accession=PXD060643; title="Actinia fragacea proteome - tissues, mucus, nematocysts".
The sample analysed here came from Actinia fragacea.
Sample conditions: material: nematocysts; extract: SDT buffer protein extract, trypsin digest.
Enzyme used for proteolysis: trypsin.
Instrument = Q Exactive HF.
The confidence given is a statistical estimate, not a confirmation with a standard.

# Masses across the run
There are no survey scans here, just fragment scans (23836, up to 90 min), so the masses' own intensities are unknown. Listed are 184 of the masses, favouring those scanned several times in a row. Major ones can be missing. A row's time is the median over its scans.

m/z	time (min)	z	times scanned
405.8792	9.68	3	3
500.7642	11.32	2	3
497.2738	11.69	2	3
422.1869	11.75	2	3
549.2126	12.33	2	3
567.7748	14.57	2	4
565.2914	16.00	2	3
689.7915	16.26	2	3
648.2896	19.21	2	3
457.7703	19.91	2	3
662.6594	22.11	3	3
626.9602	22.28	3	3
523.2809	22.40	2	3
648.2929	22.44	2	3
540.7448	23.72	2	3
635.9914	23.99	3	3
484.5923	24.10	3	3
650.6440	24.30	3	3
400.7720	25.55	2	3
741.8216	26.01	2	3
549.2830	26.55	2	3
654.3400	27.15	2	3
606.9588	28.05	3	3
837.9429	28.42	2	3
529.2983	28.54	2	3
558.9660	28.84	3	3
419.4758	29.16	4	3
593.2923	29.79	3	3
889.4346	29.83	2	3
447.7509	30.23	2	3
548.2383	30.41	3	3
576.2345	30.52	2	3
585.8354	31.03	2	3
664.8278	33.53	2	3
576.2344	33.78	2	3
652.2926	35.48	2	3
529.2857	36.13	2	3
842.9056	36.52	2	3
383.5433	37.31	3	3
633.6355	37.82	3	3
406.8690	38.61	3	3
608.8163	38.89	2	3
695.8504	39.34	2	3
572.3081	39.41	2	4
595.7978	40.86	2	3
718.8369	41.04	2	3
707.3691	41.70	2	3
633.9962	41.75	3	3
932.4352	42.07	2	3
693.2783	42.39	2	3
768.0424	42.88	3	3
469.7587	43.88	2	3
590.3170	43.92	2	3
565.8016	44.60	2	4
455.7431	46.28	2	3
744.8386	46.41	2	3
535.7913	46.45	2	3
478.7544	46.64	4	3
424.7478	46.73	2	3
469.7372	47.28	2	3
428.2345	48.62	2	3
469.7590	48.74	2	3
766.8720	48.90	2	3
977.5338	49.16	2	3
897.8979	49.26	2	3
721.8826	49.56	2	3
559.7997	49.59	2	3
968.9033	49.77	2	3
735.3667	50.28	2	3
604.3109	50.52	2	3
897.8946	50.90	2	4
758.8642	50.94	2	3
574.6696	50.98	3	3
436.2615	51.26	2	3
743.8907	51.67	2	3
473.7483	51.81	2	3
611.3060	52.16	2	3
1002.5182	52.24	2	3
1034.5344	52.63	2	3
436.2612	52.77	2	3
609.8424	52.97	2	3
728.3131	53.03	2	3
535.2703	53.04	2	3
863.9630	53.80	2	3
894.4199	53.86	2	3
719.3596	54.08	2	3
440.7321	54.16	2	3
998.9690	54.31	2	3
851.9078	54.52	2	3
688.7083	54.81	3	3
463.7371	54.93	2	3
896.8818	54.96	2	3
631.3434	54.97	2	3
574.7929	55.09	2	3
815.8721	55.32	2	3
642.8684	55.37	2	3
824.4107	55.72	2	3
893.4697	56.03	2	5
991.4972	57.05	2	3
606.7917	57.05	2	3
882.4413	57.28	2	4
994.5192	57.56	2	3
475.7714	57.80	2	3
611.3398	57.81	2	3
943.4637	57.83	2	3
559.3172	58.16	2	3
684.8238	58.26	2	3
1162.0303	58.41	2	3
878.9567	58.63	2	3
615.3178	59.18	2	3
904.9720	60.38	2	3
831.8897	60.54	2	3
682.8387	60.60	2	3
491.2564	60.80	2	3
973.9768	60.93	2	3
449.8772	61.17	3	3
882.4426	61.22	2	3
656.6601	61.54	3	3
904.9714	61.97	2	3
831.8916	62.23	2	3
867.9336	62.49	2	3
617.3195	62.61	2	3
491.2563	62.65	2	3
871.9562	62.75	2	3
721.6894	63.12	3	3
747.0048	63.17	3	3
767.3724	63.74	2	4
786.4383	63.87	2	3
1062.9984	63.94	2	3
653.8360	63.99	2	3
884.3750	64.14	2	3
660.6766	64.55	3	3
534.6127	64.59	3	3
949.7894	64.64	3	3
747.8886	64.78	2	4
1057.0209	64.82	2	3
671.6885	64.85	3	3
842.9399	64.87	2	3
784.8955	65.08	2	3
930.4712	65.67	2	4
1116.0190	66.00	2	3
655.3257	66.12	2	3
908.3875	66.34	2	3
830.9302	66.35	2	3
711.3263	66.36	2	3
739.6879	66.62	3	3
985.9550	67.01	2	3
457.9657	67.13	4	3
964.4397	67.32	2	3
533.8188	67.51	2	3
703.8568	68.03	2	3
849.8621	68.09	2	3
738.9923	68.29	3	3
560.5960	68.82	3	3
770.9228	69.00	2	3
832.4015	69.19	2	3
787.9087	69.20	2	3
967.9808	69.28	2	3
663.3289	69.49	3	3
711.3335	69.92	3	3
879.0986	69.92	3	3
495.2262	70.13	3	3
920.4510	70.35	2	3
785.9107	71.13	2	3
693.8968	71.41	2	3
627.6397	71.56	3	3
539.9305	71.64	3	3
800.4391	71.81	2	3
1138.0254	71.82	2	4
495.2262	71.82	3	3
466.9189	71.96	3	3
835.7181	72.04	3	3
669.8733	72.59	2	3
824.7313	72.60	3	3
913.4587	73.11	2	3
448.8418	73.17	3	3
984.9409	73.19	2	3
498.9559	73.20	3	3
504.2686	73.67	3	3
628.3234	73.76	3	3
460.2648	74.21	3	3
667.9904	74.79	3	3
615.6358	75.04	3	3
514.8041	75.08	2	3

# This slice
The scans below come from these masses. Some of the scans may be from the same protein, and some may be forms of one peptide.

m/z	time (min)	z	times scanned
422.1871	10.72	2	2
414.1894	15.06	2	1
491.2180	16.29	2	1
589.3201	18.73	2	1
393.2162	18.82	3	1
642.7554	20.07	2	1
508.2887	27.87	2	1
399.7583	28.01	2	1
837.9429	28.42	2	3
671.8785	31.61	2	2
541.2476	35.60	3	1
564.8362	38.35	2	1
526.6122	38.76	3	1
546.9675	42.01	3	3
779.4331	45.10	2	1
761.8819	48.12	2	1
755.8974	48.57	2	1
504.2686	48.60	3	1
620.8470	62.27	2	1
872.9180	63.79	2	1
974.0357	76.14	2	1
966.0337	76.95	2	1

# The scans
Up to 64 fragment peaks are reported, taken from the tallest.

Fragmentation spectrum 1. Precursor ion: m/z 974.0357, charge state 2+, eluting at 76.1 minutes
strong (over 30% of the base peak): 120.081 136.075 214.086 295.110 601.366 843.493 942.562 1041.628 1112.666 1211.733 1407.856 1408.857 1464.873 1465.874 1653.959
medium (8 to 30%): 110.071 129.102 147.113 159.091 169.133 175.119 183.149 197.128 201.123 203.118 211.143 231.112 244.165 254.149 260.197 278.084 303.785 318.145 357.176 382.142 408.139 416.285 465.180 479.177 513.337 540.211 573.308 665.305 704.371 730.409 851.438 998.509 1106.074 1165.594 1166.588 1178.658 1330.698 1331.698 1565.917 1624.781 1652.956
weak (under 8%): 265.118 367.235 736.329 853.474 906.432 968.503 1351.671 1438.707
Fragment annotation: y1 = 147.113; y2 = 260.197; y4 = 416.285; y6 = 601.366; y7 = 730.409; y8 = 843.493; y9 = 942.562; y10 = 1041.628; y11 = 1112.666; y12 = 1211.733; y14 = 1407.856; y15 = 1464.873; y16 = 1565.917; y17 = 1652.956; b2 = 295.110; b3 = 382.142; b5 = 540.211; b7 = 736.329; b9 = 906.432; y1-H2O = 129.102; b2-CH4SO = 231.112; b3-CH4SO = 318.145; b4-H2O = 465.180; int. PV-CO = 169.133; int. PV = 197.128; int. GPV = 254.149; int. PVVA = 367.235; immonium F = 120.081; y14 13C = 1408.857; y15 13C = 1465.874; y17 13C = 1653.959
Hits:
- FM(ox)STGPVVAVVLEGQGVIK, probability 99%

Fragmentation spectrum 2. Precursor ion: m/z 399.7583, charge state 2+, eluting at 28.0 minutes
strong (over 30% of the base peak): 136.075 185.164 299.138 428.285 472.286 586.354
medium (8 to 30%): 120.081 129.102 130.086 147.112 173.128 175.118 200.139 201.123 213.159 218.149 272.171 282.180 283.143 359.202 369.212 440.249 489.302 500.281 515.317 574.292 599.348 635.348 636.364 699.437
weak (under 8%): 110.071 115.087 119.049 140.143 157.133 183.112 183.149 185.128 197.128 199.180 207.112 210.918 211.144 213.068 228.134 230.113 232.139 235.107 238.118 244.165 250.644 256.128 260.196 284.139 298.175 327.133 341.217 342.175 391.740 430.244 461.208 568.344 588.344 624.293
Fragment annotation: y1 = 147.112; y2 = 218.149; y4 = 428.285; y5 = 515.317; y6 = 586.354; y7 = 699.437; b2 = 213.159; y1-H2O = 129.102; y1-NH3 = 130.086; y2-H2O = 200.139; y2-NH3 = 201.123; y6-H2O = 568.344; y7-H2O++ = 341.217; a2 = 185.164; int. ASP-H2O = 238.118; int. ASP = 256.128; int. PLA = 282.180; int. SPL = 298.175; int. LASP = 369.212
Hits:
- VLASPLAK, probability 99%

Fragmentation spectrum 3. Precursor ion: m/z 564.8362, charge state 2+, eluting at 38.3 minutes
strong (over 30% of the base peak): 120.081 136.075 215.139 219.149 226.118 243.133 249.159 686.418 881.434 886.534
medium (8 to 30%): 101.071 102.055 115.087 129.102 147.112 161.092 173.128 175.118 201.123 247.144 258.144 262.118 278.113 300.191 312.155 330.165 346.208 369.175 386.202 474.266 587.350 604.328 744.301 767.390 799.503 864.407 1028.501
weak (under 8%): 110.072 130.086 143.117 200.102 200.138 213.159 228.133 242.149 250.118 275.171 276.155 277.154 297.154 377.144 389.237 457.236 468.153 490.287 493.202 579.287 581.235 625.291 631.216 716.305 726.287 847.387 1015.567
Fragment annotation: y1 = 147.112; y2 = 275.171; y3 = 346.208; y4 = 474.266; y5 = 587.350; y6 = 686.418; y7 = 799.503; y8 = 886.534; y9 = 1015.567; b2 = 243.133; b3 = 330.165; y1-H2O = 129.102; y1-NH3 = 130.086; y2-NH3 = 258.144; y4-NH3 = 457.236; b3-H2O = 312.155; a2 = 215.139; int. SIV = 300.191; immonium Q = 101.071; immonium E = 102.055
Hits:
- LESIVLQAQK, probability 99%
Likely co-fragmented peptide: VFNYNTLEK (2+, m/z 564.29): b2 = 247.144; y2 = 276.155; y3 = 389.237; y4 = 490.287; y5 = 604.328; y6 = 767.390; y7 = 881.434; y8 = 1028.501

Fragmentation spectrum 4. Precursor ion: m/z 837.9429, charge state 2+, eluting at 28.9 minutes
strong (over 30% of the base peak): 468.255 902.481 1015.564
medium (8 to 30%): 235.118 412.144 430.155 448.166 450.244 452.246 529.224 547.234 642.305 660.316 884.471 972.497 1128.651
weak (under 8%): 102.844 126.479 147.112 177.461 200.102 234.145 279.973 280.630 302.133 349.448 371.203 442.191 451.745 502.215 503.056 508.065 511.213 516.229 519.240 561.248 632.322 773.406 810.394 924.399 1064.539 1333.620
Fragment annotation: y1 = 147.112; y2 = 234.145; y3 = 371.203; y4 = 468.255; y8 = 902.481; y8++ = 451.745; y9 = 1015.564; y10 = 1128.651; b5 = 448.166; b6 = 547.234; b7 = 660.316; b8 = 773.406; y4-H2O = 450.244; y8-H2O = 884.471; b5-H2O = 430.155; b6-H2O = 529.224; b7-H2O = 642.305; a6 = 519.240; a7 = 632.322; int. PH = 235.118; int. SDV = 302.133
Hits:
- SGTSDVILPHTVPHSK, probability 99%

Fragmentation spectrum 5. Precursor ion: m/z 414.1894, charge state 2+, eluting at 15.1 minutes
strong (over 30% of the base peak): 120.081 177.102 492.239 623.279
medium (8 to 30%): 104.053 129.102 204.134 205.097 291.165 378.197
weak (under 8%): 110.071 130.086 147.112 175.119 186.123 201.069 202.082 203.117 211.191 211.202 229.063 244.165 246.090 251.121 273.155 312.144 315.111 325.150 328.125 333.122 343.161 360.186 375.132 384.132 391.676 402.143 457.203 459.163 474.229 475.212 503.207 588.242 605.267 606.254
Fragment annotation: y1 = 147.112; y2 = 204.134; y3 = 291.165; y4 = 378.197; y5 = 492.239; y6 = 623.279; y6++ = 312.144; b2 = 205.097; y1-H2O = 129.102; y1-NH3 = 130.086; y2-H2O = 186.123; y3-H2O = 273.155; y4-H2O = 360.186; y5-H2O = 474.229; y5-NH3 = 475.212; y6-H2O = 605.267; y6-NH3 = 606.254; a2 = 177.102; int. NS = 202.082; int. MN = 246.090; int. MNS-H2O = 315.111; int. MNS = 333.122; immonium M = 104.053; immonium F = 120.081
Hits:
- GFMNSSGK, probability 99%

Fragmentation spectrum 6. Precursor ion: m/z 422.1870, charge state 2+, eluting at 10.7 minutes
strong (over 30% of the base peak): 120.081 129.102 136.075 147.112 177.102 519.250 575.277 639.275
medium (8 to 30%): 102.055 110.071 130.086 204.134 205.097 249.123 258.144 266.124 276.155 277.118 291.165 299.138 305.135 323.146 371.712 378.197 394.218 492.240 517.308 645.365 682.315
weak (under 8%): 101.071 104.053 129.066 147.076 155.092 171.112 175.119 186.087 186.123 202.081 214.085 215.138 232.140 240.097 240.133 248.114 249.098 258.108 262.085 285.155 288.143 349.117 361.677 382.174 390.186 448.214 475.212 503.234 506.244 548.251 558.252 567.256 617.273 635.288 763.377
Compared with scan 5, this peptide measures about 16.00 Da heavier. Recurring here: that scan's b2, y1, y2, y3, y4 and y5. Moved by the same mass: scan 5's y6 to 639.275.
Fragment annotation: y1 = 147.112; y2 = 204.134; y3 = 291.165; y4 = 378.197; y5 = 492.240; y6 = 639.275; b2 = 205.097; y1-H2O = 129.102; y1-NH3 = 130.086; y2-H2O = 186.123; y5-NH3 = 475.212; y6-CH4SO = 575.277; a2 = 177.102; parent-CH4SO++ = 390.186; int. NS = 202.081; int. M(ox)N = 262.085; int. M(ox)NS = 349.117; immonium M = 104.053; immonium F = 120.081
Hits:
- GFM(ox)NSSGK, probability 99%

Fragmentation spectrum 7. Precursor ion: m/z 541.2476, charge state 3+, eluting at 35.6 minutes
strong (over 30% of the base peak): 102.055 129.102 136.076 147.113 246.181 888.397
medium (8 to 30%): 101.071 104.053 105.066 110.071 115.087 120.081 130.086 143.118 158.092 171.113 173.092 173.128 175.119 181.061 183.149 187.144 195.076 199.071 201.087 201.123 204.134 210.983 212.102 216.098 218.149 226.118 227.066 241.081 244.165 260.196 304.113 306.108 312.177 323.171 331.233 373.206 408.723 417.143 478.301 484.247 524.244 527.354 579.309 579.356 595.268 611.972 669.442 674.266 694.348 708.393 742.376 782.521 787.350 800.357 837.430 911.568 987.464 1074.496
Fragment annotation: y1 = 175.119; y2 = 312.177; y5 = 674.266; y6 = 787.350; y7 = 888.397; y8 = 987.464; y9 = 1074.496; b2 = 201.123; y1-NH3 = 158.092; a2 = 173.128; int. SDT = 304.113; immonium M = 104.053; immonium H = 110.071
Hits:
- LSDTMSVTLSC(cam)DHR, probability 99%

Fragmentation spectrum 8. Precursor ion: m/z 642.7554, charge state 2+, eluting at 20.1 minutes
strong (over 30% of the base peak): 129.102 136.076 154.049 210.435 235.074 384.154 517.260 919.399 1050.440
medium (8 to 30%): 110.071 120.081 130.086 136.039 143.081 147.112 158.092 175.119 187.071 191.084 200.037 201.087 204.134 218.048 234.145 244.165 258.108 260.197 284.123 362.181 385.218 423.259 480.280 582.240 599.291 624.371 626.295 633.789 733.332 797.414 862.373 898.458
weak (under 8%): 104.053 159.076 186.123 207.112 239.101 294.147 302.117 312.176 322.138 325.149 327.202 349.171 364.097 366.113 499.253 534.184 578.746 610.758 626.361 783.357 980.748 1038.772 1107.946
Fragment annotation: y1 = 147.112; y2 = 234.145; y3 = 349.171; y5 = 517.260; y7 = 733.332; y8 = 862.373; y9 = 919.399; y10 = 1050.440; b2 = 235.074; b3 = 366.113; y1-H2O = 129.102; y1-NH3 = 130.086; y5-H2O = 499.253; b3-CH4SO = 302.117; parent-CH4SO++ = 610.758; int. DPA = 284.123; immonium M = 104.053
Hits:
- SM(ox)MGETDPADSK, probability 99%

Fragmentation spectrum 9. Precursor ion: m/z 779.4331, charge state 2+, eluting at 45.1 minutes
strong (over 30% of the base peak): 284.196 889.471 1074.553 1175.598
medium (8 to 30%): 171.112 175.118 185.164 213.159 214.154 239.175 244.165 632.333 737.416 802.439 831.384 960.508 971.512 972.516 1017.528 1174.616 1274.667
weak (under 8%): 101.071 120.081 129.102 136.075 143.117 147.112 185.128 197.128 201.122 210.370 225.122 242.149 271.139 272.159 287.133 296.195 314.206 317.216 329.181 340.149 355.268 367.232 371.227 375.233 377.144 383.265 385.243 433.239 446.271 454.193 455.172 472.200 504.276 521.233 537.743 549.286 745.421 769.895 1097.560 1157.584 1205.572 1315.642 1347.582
Fragment annotation: -
Hits: not identified

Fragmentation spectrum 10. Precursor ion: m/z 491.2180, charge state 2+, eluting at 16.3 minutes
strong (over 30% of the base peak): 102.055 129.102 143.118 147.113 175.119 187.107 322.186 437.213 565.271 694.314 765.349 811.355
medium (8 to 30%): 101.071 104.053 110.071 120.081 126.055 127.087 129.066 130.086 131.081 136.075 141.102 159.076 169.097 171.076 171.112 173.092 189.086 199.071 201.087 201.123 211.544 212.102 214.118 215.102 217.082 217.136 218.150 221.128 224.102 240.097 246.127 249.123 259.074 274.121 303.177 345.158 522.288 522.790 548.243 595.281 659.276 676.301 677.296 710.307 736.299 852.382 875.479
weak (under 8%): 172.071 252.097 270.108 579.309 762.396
Fragment annotation: y1 = 175.119; y2 = 322.186; y3 = 437.213; y4 = 565.271; y5 = 694.314; y6 = 765.349; y7 = 852.382; b2 = 217.082; y4-NH3 = 548.243; y5-H2O = 676.301; b2-H2O = 199.071; b3-H2O = 270.108; a1 = 102.055; a2 = 189.086; immonium Q = 101.071; immonium F = 120.081
Hits:
- ESAEQDFR, probability 99%

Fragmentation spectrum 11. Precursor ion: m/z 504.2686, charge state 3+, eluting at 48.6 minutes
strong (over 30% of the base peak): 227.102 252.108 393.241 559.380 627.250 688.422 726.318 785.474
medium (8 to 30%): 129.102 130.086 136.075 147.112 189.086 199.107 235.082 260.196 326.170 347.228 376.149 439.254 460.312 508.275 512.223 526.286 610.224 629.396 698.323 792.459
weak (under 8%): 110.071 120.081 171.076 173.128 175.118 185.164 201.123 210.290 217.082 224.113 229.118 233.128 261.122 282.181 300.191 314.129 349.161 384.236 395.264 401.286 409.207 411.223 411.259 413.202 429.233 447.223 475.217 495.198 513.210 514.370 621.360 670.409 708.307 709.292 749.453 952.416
Fragment annotation: y1 = 147.112; y2 = 260.196; y3 = 347.228; y4 = 460.312; y5 = 559.380; y6 = 688.422; y7 = 785.474; y7++ = 393.241; b2 = 252.108; b3 = 349.161; b4 = 512.223; b5 = 627.250; b5++ = 314.129; b6 = 726.318; b8 = 952.416; y1-H2O = 129.102; y1-NH3 = 130.086; y6-H2O = 670.409; y7-H2O++ = 384.236; b2-NH3 = 235.082; b4-NH3 = 495.198; b5-NH3 = 610.224; b6-H2O = 708.307; b6-NH3 = 709.292; a2 = 224.113; a6 = 698.323; int. IS-CO = 173.128; int. PE-CO = 199.107; int. IS = 201.123; int. PE = 227.102; int. EV = 229.118; int. PY-CO = 233.128; int. PY = 261.122; int. VIS-H2O = 282.181; int. VIS = 300.191; int. VPE = 326.170; int. PYD = 376.149; int. EVIS = 429.233; int. PEVI = 439.254; int. PYDV = 475.217; int. HPYD = 513.210; int. PEVIS = 526.286; immonium H = 110.071; immonium Y = 136.075
Hits:
- NHPYDVPEVISLK, probability 99%

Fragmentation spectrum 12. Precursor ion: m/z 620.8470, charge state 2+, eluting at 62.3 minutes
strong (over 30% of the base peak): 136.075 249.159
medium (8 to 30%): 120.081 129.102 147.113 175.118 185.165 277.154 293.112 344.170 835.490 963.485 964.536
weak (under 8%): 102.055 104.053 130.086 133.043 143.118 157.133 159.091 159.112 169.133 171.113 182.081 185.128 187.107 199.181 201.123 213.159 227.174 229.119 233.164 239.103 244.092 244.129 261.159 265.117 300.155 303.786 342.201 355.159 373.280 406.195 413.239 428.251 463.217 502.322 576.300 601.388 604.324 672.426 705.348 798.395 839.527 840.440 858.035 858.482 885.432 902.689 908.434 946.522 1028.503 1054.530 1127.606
Fragment annotation: y1 = 147.113; y3 = 373.280; y4 = 502.322; y5 = 601.388; y6 = 672.426; y7 = 835.490; y8 = 964.536; y9 = 1127.606; b2 = 277.154; b3 = 406.195; y1-H2O = 129.102; y1-NH3 = 130.086; y8-H2O = 946.522; b8-H2O = 963.485; a2 = 249.159; int. AV-CO = 143.118; int. AV = 171.113; int. LI-CO = 199.181; int. VE-CO = 201.123; int. LI = 227.174; int. VE = 229.119; int. YE-CO = 265.117; int. YE = 293.112; int. AVE = 300.155; int. VEL = 342.201; int. AVEL = 413.239; int. EYAV = 463.217; immonium E = 102.055; immonium Y = 136.075
Hits:
- LYEYAVELIK, probability 99%

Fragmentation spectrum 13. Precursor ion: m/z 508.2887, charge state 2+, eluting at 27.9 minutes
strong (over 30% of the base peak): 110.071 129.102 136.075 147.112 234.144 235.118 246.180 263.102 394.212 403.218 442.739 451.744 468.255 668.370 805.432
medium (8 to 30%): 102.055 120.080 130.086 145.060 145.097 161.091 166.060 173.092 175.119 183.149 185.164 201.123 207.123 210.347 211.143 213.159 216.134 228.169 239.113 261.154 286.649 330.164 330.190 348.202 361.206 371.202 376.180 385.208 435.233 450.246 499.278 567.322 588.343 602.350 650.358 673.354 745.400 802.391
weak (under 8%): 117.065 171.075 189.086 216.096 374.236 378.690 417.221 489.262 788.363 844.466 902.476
Compared with scan 4, the neutral mass is about 659.31 Da lighter. Recurring here: scan 4's y1, y2, y3, y4, y8 and y8++.
Fragment annotation: y1 = 147.112; y2 = 234.144; y3 = 371.202; y4 = 468.255; y5 = 567.322; y6 = 668.370; y7 = 805.432; y7++ = 403.218; y8 = 902.476; y8++ = 451.744; b2 = 211.143; b3 = 348.202; b8++ = 435.233; y1-H2O = 129.102; y1-NH3 = 130.086; y2-H2O = 216.134; y4-H2O = 450.246; y6-H2O = 650.358; y7-H2O++ = 394.212; y8-H2O++ = 442.739; b3-H2O = 330.190; a2 = 183.149; parent-H2O++ = 499.278; int. TV = 201.123; int. PH-CO = 207.123; int. PH = 235.118; int. HT = 239.113; immonium H = 110.071
Hits:
- LPHTVPHSK, probability 99%

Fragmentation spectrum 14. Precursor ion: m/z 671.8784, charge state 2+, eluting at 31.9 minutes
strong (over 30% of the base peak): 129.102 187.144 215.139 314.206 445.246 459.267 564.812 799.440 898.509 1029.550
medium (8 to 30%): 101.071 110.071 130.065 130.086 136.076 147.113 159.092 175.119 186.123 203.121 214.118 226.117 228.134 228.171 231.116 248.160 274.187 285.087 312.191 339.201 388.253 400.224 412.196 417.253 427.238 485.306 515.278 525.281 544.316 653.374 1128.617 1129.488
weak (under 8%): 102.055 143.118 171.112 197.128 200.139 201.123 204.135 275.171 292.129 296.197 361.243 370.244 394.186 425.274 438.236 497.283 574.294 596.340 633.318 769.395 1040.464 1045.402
Fragment annotation: y1 = 175.119; y4 = 459.267; y5 = 574.294; y7 = 799.440; y7++ = 400.224; y8 = 898.509; y9 = 1029.550; y9++ = 515.278; y10 = 1128.617; y10++ = 564.812; b2 = 215.139; b3 = 314.206; b4 = 445.246; b5 = 544.316; b2-H2O = 197.128; b3-H2O = 296.197; b4-H2O = 427.238; a2 = 187.144; a4 = 417.253; int. VQ-CO = 200.139; int. VM-CO = 203.121; int. VQ = 228.134; int. VK = 228.171; int. VM = 231.116; immonium Q = 101.071
Hits:
- TLVMVKPDGVQR, probability 98%

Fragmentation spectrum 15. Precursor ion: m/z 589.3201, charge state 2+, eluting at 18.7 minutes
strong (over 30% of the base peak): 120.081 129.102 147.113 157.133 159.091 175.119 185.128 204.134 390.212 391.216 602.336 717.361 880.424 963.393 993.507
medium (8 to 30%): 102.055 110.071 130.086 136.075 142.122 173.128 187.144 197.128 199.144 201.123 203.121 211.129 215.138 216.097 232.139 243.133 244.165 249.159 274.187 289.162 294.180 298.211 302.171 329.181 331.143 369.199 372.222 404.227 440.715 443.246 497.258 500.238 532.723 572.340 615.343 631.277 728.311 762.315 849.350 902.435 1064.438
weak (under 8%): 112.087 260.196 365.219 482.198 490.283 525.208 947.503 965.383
Fragment annotation: y1 = 175.119; y2 = 289.162; y5 = 602.336; y6 = 717.361; y7 = 880.424; y7++ = 440.715; y8 = 993.507; y8++ = 497.258; b2 = 185.128; b3 = 298.211; a2 = 157.133; immonium R-NH3 = 112.087; immonium Y = 136.075
Hits:
- ALLYDGQKNR, probability 99%

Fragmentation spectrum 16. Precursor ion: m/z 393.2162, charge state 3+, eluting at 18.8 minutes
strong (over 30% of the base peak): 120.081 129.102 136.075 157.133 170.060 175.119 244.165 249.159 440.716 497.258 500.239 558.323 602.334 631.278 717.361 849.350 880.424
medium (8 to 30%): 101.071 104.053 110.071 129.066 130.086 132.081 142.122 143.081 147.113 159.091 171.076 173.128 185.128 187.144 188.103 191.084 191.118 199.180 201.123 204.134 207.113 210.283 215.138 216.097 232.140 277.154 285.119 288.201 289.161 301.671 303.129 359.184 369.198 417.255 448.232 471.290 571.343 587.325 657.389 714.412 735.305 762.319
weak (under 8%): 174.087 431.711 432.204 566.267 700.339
The same neutral mass as scan 15, at another charge and at about the same time. Recurring here: that scan's b2, y1, y2, y5, y6, y7, y7++ and y8++.
Fragment annotation: y1 = 175.119; y2 = 289.161; y3 = 417.255; y5 = 602.334; y5++ = 301.671; y6 = 717.361; y6++ = 359.184; y7 = 880.424; y7++ = 440.716; y8++ = 497.258; b2 = 185.128; y6-NH3 = 700.339; y7-H2O++ = 431.711; y7-NH3++ = 432.204; a2 = 157.133; immonium Q = 101.071; immonium Y = 136.075
Hits:
- ALLYDGQKNR, probability 99%

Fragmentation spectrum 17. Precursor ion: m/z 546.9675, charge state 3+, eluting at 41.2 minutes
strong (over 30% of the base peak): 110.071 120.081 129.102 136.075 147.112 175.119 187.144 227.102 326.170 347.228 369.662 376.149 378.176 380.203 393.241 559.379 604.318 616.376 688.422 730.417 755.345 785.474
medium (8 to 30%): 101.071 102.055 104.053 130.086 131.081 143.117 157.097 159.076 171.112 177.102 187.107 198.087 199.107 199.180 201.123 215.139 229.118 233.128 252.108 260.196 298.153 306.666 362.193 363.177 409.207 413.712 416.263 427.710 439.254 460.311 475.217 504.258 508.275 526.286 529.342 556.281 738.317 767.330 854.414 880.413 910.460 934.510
Compared with scan 11, this peptide measures about 128.10 Da heavier. Shared peaks include that scan's y1, y2, y3, y4, y5, y6, y7 and y7++. Shifted by that mass, divided by the ion's charge: that scan's b2 to 380.203 (b3 here), b5 to 755.345 (b6 here), b5++ to 378.176 (b6++ here), b6 to 854.414 (b7 here).
Fragment annotation: y1 = 147.112; y2 = 260.196; y3 = 347.228; y4 = 460.311; y5 = 559.379; y6 = 688.422; y7 = 785.474; y7++ = 393.241; b3 = 380.203; b6 = 755.345; b6++ = 378.176; b7 = 854.414; b7++ = 427.710; y1-H2O = 129.102; y1-NH3 = 130.086; b3-H2O = 362.193; b3-NH3 = 363.177; b6-NH3 = 738.317; b6-NH3++ = 369.662; int. PE-CO = 199.107; int. IS = 201.123; int. PE = 227.102; int. EV = 229.118; int. NH = 252.108; int. VPE = 326.170; int. PYD = 376.149; int. PEVI = 439.254; int. PYDV = 475.217; int. PEVIS = 526.286; immonium E = 102.055; immonium H = 110.071; immonium Y = 136.075
Hits:
- KNHPYDVPEVISLK, probability 99%

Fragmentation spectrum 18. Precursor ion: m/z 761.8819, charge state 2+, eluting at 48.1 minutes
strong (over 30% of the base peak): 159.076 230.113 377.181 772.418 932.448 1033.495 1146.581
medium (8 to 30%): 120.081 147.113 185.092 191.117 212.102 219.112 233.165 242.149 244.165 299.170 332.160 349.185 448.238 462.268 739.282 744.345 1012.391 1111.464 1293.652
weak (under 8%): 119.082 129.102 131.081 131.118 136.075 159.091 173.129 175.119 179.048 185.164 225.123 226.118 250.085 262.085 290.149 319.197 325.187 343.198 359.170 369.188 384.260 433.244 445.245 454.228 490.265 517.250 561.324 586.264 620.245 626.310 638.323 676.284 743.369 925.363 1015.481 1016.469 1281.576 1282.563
Fragment annotation: y1 = 147.113; y3 = 319.197; y4 = 448.238; y5 = 561.324; y7 = 772.418; y8 = 932.448; y9 = 1033.495; y9++ = 517.250; y10 = 1146.581; y11 = 1293.652; b2 = 159.076; b3 = 230.113; b4 = 377.181; b5 = 490.265; y1-H2O = 129.102; y9-H2O = 1015.481; y9-NH3 = 1016.469; y11-H2O++ = 638.323; b3-H2O = 212.102; b4-H2O = 359.170; a2 = 131.081; a4 = 349.185; a5 = 462.268; int. AF-CO = 191.117; int. AF = 219.112; int. TC(cam) = 262.085; int. AAF = 290.149; int. PNL = 325.187; int. AFIT = 433.244; int. PNLE = 454.228; int. PNLETA = 626.310; immonium F = 120.081
Hits:
- SAAFITC(cam)PNLETAK, probability 99%

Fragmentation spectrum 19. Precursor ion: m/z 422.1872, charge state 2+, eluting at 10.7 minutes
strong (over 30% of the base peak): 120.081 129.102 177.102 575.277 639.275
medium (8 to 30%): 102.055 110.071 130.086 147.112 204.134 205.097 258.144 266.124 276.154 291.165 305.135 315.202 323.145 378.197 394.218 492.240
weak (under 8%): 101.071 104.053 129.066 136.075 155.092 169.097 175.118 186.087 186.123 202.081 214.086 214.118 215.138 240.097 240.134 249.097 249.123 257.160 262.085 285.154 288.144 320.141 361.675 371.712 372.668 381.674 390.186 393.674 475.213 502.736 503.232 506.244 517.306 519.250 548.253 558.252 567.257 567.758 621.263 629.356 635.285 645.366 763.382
Same precursor as scan 6 and at about the same time. The peaks in common include scan 6's b2, y1, y2, y3, y4, y5 and y6.
Fragment annotation: y1 = 147.112; y2 = 204.134; y3 = 291.165; y4 = 378.197; y5 = 492.240; y6 = 639.275; y6++ = 320.141; y7++ = 393.674; b2 = 205.097; y1-H2O = 129.102; y1-NH3 = 130.086; y2-H2O = 186.123; y5-NH3 = 475.213; y6-CH4SO = 575.277; y6-H2O = 621.263; y6-CH4SO++ = 288.144; y7-CH4SO++ = 361.675; a2 = 177.102; parent-CH4SO++ = 390.186; int. NS = 202.081; int. M(ox)N = 262.085; immonium M = 104.053; immonium F = 120.081
Hits:
- GFM(ox)NSSGK, probability 99%

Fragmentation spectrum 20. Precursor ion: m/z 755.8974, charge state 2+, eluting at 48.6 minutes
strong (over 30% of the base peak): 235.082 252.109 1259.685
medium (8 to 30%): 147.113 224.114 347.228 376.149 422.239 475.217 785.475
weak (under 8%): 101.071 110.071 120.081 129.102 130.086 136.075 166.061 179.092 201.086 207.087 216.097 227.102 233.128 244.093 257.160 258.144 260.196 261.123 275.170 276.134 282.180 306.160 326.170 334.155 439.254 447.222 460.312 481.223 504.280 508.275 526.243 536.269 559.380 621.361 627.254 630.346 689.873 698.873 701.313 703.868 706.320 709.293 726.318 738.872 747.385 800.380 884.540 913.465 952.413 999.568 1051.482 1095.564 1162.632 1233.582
Same neutral mass as scan 11, at another charge and at about the same time. Recurring here: that scan's b6, b8, y1, y2, y3, y4, y5 and y7.
Fragment annotation: y1 = 147.113; y2 = 260.196; y3 = 347.228; y4 = 460.312; y5 = 559.380; y7 = 785.475; y8 = 884.540; y9 = 999.568; y10 = 1162.632; y11 = 1259.685; y11++ = 630.346; y12++ = 698.873; b2 = 252.109; b5 = 627.254; b6 = 726.318; b8 = 952.413; b9 = 1051.482; b9++ = 526.243; y1-H2O = 129.102; y1-NH3 = 130.086; y12-H2O++ = 689.873; b2-NH3 = 235.082; b6-NH3 = 709.293; b11-H2O = 1233.582; a2 = 224.114; parent-NH3++ = 747.385; int. PE = 227.102; int. PY-CO = 233.128; int. PY = 261.123; int. VPE = 326.170; int. PYD = 376.149; int. PEVI = 439.254; int. PYDV = 475.217; int. PYDVPE = 701.313; immonium H = 110.071; immonium Y = 136.075
Hits:
- NHPYDVPEVISLK, probability 99%

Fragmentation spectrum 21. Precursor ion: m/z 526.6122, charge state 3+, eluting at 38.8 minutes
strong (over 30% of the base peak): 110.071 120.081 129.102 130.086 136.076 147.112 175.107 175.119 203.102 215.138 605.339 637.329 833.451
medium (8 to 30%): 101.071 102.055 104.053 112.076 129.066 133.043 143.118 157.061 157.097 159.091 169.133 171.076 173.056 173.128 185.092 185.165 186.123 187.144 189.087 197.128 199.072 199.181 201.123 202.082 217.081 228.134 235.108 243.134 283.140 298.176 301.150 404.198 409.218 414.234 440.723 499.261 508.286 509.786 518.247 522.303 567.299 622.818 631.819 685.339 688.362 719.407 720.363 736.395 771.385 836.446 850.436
Fragment annotation: -
Hits: no confident match

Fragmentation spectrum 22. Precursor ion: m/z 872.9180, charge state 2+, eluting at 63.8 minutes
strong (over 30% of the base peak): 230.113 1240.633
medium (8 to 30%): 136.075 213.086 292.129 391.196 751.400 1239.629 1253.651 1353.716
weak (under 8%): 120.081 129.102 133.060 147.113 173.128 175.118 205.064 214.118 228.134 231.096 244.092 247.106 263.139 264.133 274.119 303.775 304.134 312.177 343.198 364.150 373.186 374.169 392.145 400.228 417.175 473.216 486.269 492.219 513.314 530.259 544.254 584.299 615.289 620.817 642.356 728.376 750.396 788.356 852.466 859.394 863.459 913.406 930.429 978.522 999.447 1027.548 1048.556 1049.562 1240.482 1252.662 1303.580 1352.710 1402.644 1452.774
Fragment annotation: y1 = 133.060; y2 = 230.113; y3 = 343.198; b2 = 205.064; b3 = 304.134; b7 = 788.356; b8 = 859.394; b9 = 930.429; b12 = 1303.580; b13 = 1402.644; y2-NH3 = 213.086; b9-NH3 = 913.406; int. C(cam)VNV = 473.216
Hits:
- GM(ox)VEQNLAAC(cam)VNVIPN, probability 99%

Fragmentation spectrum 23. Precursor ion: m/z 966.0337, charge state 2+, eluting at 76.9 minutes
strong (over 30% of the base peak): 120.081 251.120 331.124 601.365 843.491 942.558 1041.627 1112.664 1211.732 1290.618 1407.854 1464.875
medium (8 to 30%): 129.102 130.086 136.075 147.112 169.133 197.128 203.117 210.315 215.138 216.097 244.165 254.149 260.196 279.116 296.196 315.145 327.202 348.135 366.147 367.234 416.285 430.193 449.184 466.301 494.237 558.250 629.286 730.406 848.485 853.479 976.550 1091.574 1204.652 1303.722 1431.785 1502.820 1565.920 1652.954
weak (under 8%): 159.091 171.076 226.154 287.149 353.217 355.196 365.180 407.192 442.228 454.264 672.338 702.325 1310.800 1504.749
Relative to scan 1, the neutral mass is about 16.00 Da lighter. The peaks in common include that scan's y9, y10, y11, y12, y14, y15, y16 and y17. Moved by the same mass: that scan's b3 to 366.147.
Fragment annotation: y1 = 147.112; y2 = 260.196; y4 = 416.285; y6 = 601.365; y7 = 730.406; y8 = 843.491; y9 = 942.558; y10 = 1041.627; y11 = 1112.664; y12 = 1211.732; y13 = 1310.800; y14 = 1407.854; y15 = 1464.875; y16 = 1565.920; y17 = 1652.954; b2 = 279.116; b3 = 366.147; y1-H2O = 129.102; y1-NH3 = 130.086; b3-H2O = 348.135; b4-H2O = 449.184; b7-H2O = 702.325; a2 = 251.120; int. PV-CO = 169.133; int. PV = 197.128; int. GPV = 254.149; int. PVV = 296.196; int. GPVV = 353.217; int. TGPV = 355.196; int. PVVA = 367.234; int. PVVAV = 466.301; immonium F = 120.081
Hits:
- FMSTGPVVAVVLEGQGVIK, probability 99%

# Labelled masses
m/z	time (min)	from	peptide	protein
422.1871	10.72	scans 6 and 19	GFM(ox)NSSGK	DELTA-actitoxin-Afr1c (A0A515MEN7)
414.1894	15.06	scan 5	GFMNSSGK	DELTA-actitoxin-Afr1c (A0A515MEN7)
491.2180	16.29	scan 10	ESAEQDFR	Probable glutamine--tRNA ligase (A0A6P8J047)
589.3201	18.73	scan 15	ALLYDGQKNR	DELTA-actitoxin-Afr1c (A0A515MEN7)
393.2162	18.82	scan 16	ALLYDGQKNR	DELTA-actitoxin-Afr1c (A0A515MEN7)
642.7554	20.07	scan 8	SM(ox)MGETDPADSK	Nucleoside diphosphate kinase (A0A6P8I8H1)
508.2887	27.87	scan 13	LPHTVPHSK	DELTA-actitoxin-Afr1c (A0A515MEN7)
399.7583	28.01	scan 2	VLASPLAK	Acetyltransferase component of pyruvate dehydrogenase complex (A0A6P8I1U6)
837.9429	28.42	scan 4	SGTSDVILPHTVPHSK	DELTA-actitoxin-Afr1c (A0A515MEN7)
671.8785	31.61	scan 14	TLVMVKPDGVQR	Nucleoside diphosphate kinase (A0A6P8I8H1)
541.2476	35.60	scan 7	LSDTMSVTLSC(cam)DHR	Acetyltransferase component of pyruvate dehydrogenase complex (A0A6P8I1U6)
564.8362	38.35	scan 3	LESIVLQAQK	Probable glutamine--tRNA ligase (A0A6P8J047)
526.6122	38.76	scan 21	unassigned	-
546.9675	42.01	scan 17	KNHPYDVPEVISLK	Protein CutA homolog (A0A6P8I2X6)
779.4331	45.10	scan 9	unassigned	-
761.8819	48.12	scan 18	SAAFITC(cam)PNLETAK	Protein CutA homolog (A0A6P8I2X6)
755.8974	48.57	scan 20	NHPYDVPEVISLK	Protein CutA homolog (A0A6P8I2X6)
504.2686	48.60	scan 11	NHPYDVPEVISLK	Protein CutA homolog (A0A6P8I2X6)
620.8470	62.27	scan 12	LYEYAVELIK	Probable glutamine--tRNA ligase (A0A6P8J047)
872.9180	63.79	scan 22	GM(ox)VEQNLAAC(cam)VNVIPN	Protein CutA homolog (A0A6P8I2X6)
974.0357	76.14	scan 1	FM(ox)STGPVVAVVLEGQGVIK	Nucleoside diphosphate kinase (A0A6P8I8H1)
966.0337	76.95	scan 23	FMSTGPVVAVVLEGQGVIK	Nucleoside diphosphate kinase (A0A6P8I8H1)

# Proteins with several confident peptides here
- Scans 1, 8, 14 and 23: 3 peptides of Nucleoside diphosphate kinase (LOC116296968, A0A6P8I8H1, Actinia tenebrosa). These scans cover residues 8-19, 68-86 and 90-101 of its 151 residues.
- Scans 2 and 7: 2 peptides of Acetyltransferase component of pyruvate dehydrogenase complex (LOC116297632, A0A6P8I1U6, Actinia tenebrosa). These scans cover residues 212-219 and 459-472 of its 498 residues.
- Scans 3, 10 and 12: 3 peptides of Probable glutamine--tRNA ligase (LOC116306845, A0A6P8J047, Actinia tenebrosa). These scans cover residues 60-69, 373-382 and 652-659 of its 806 residues.
- Scans 4, 5, 6, 13, 15, 16 and 19: 4 peptides of DELTA-actitoxin-Afr1c (A0A515MEN7, Actinia fragacea). These scans cover residues 54-79 and 162-169 of its 179 residues.
- Scans 11, 17, 18, 20 and 22: 4 peptides of Protein CutA homolog (LOC116297729, A0A6P8I2X6, Actinia tenebrosa). These scans cover residues 34-47, 52-67 and 104-117 of its 139 residues.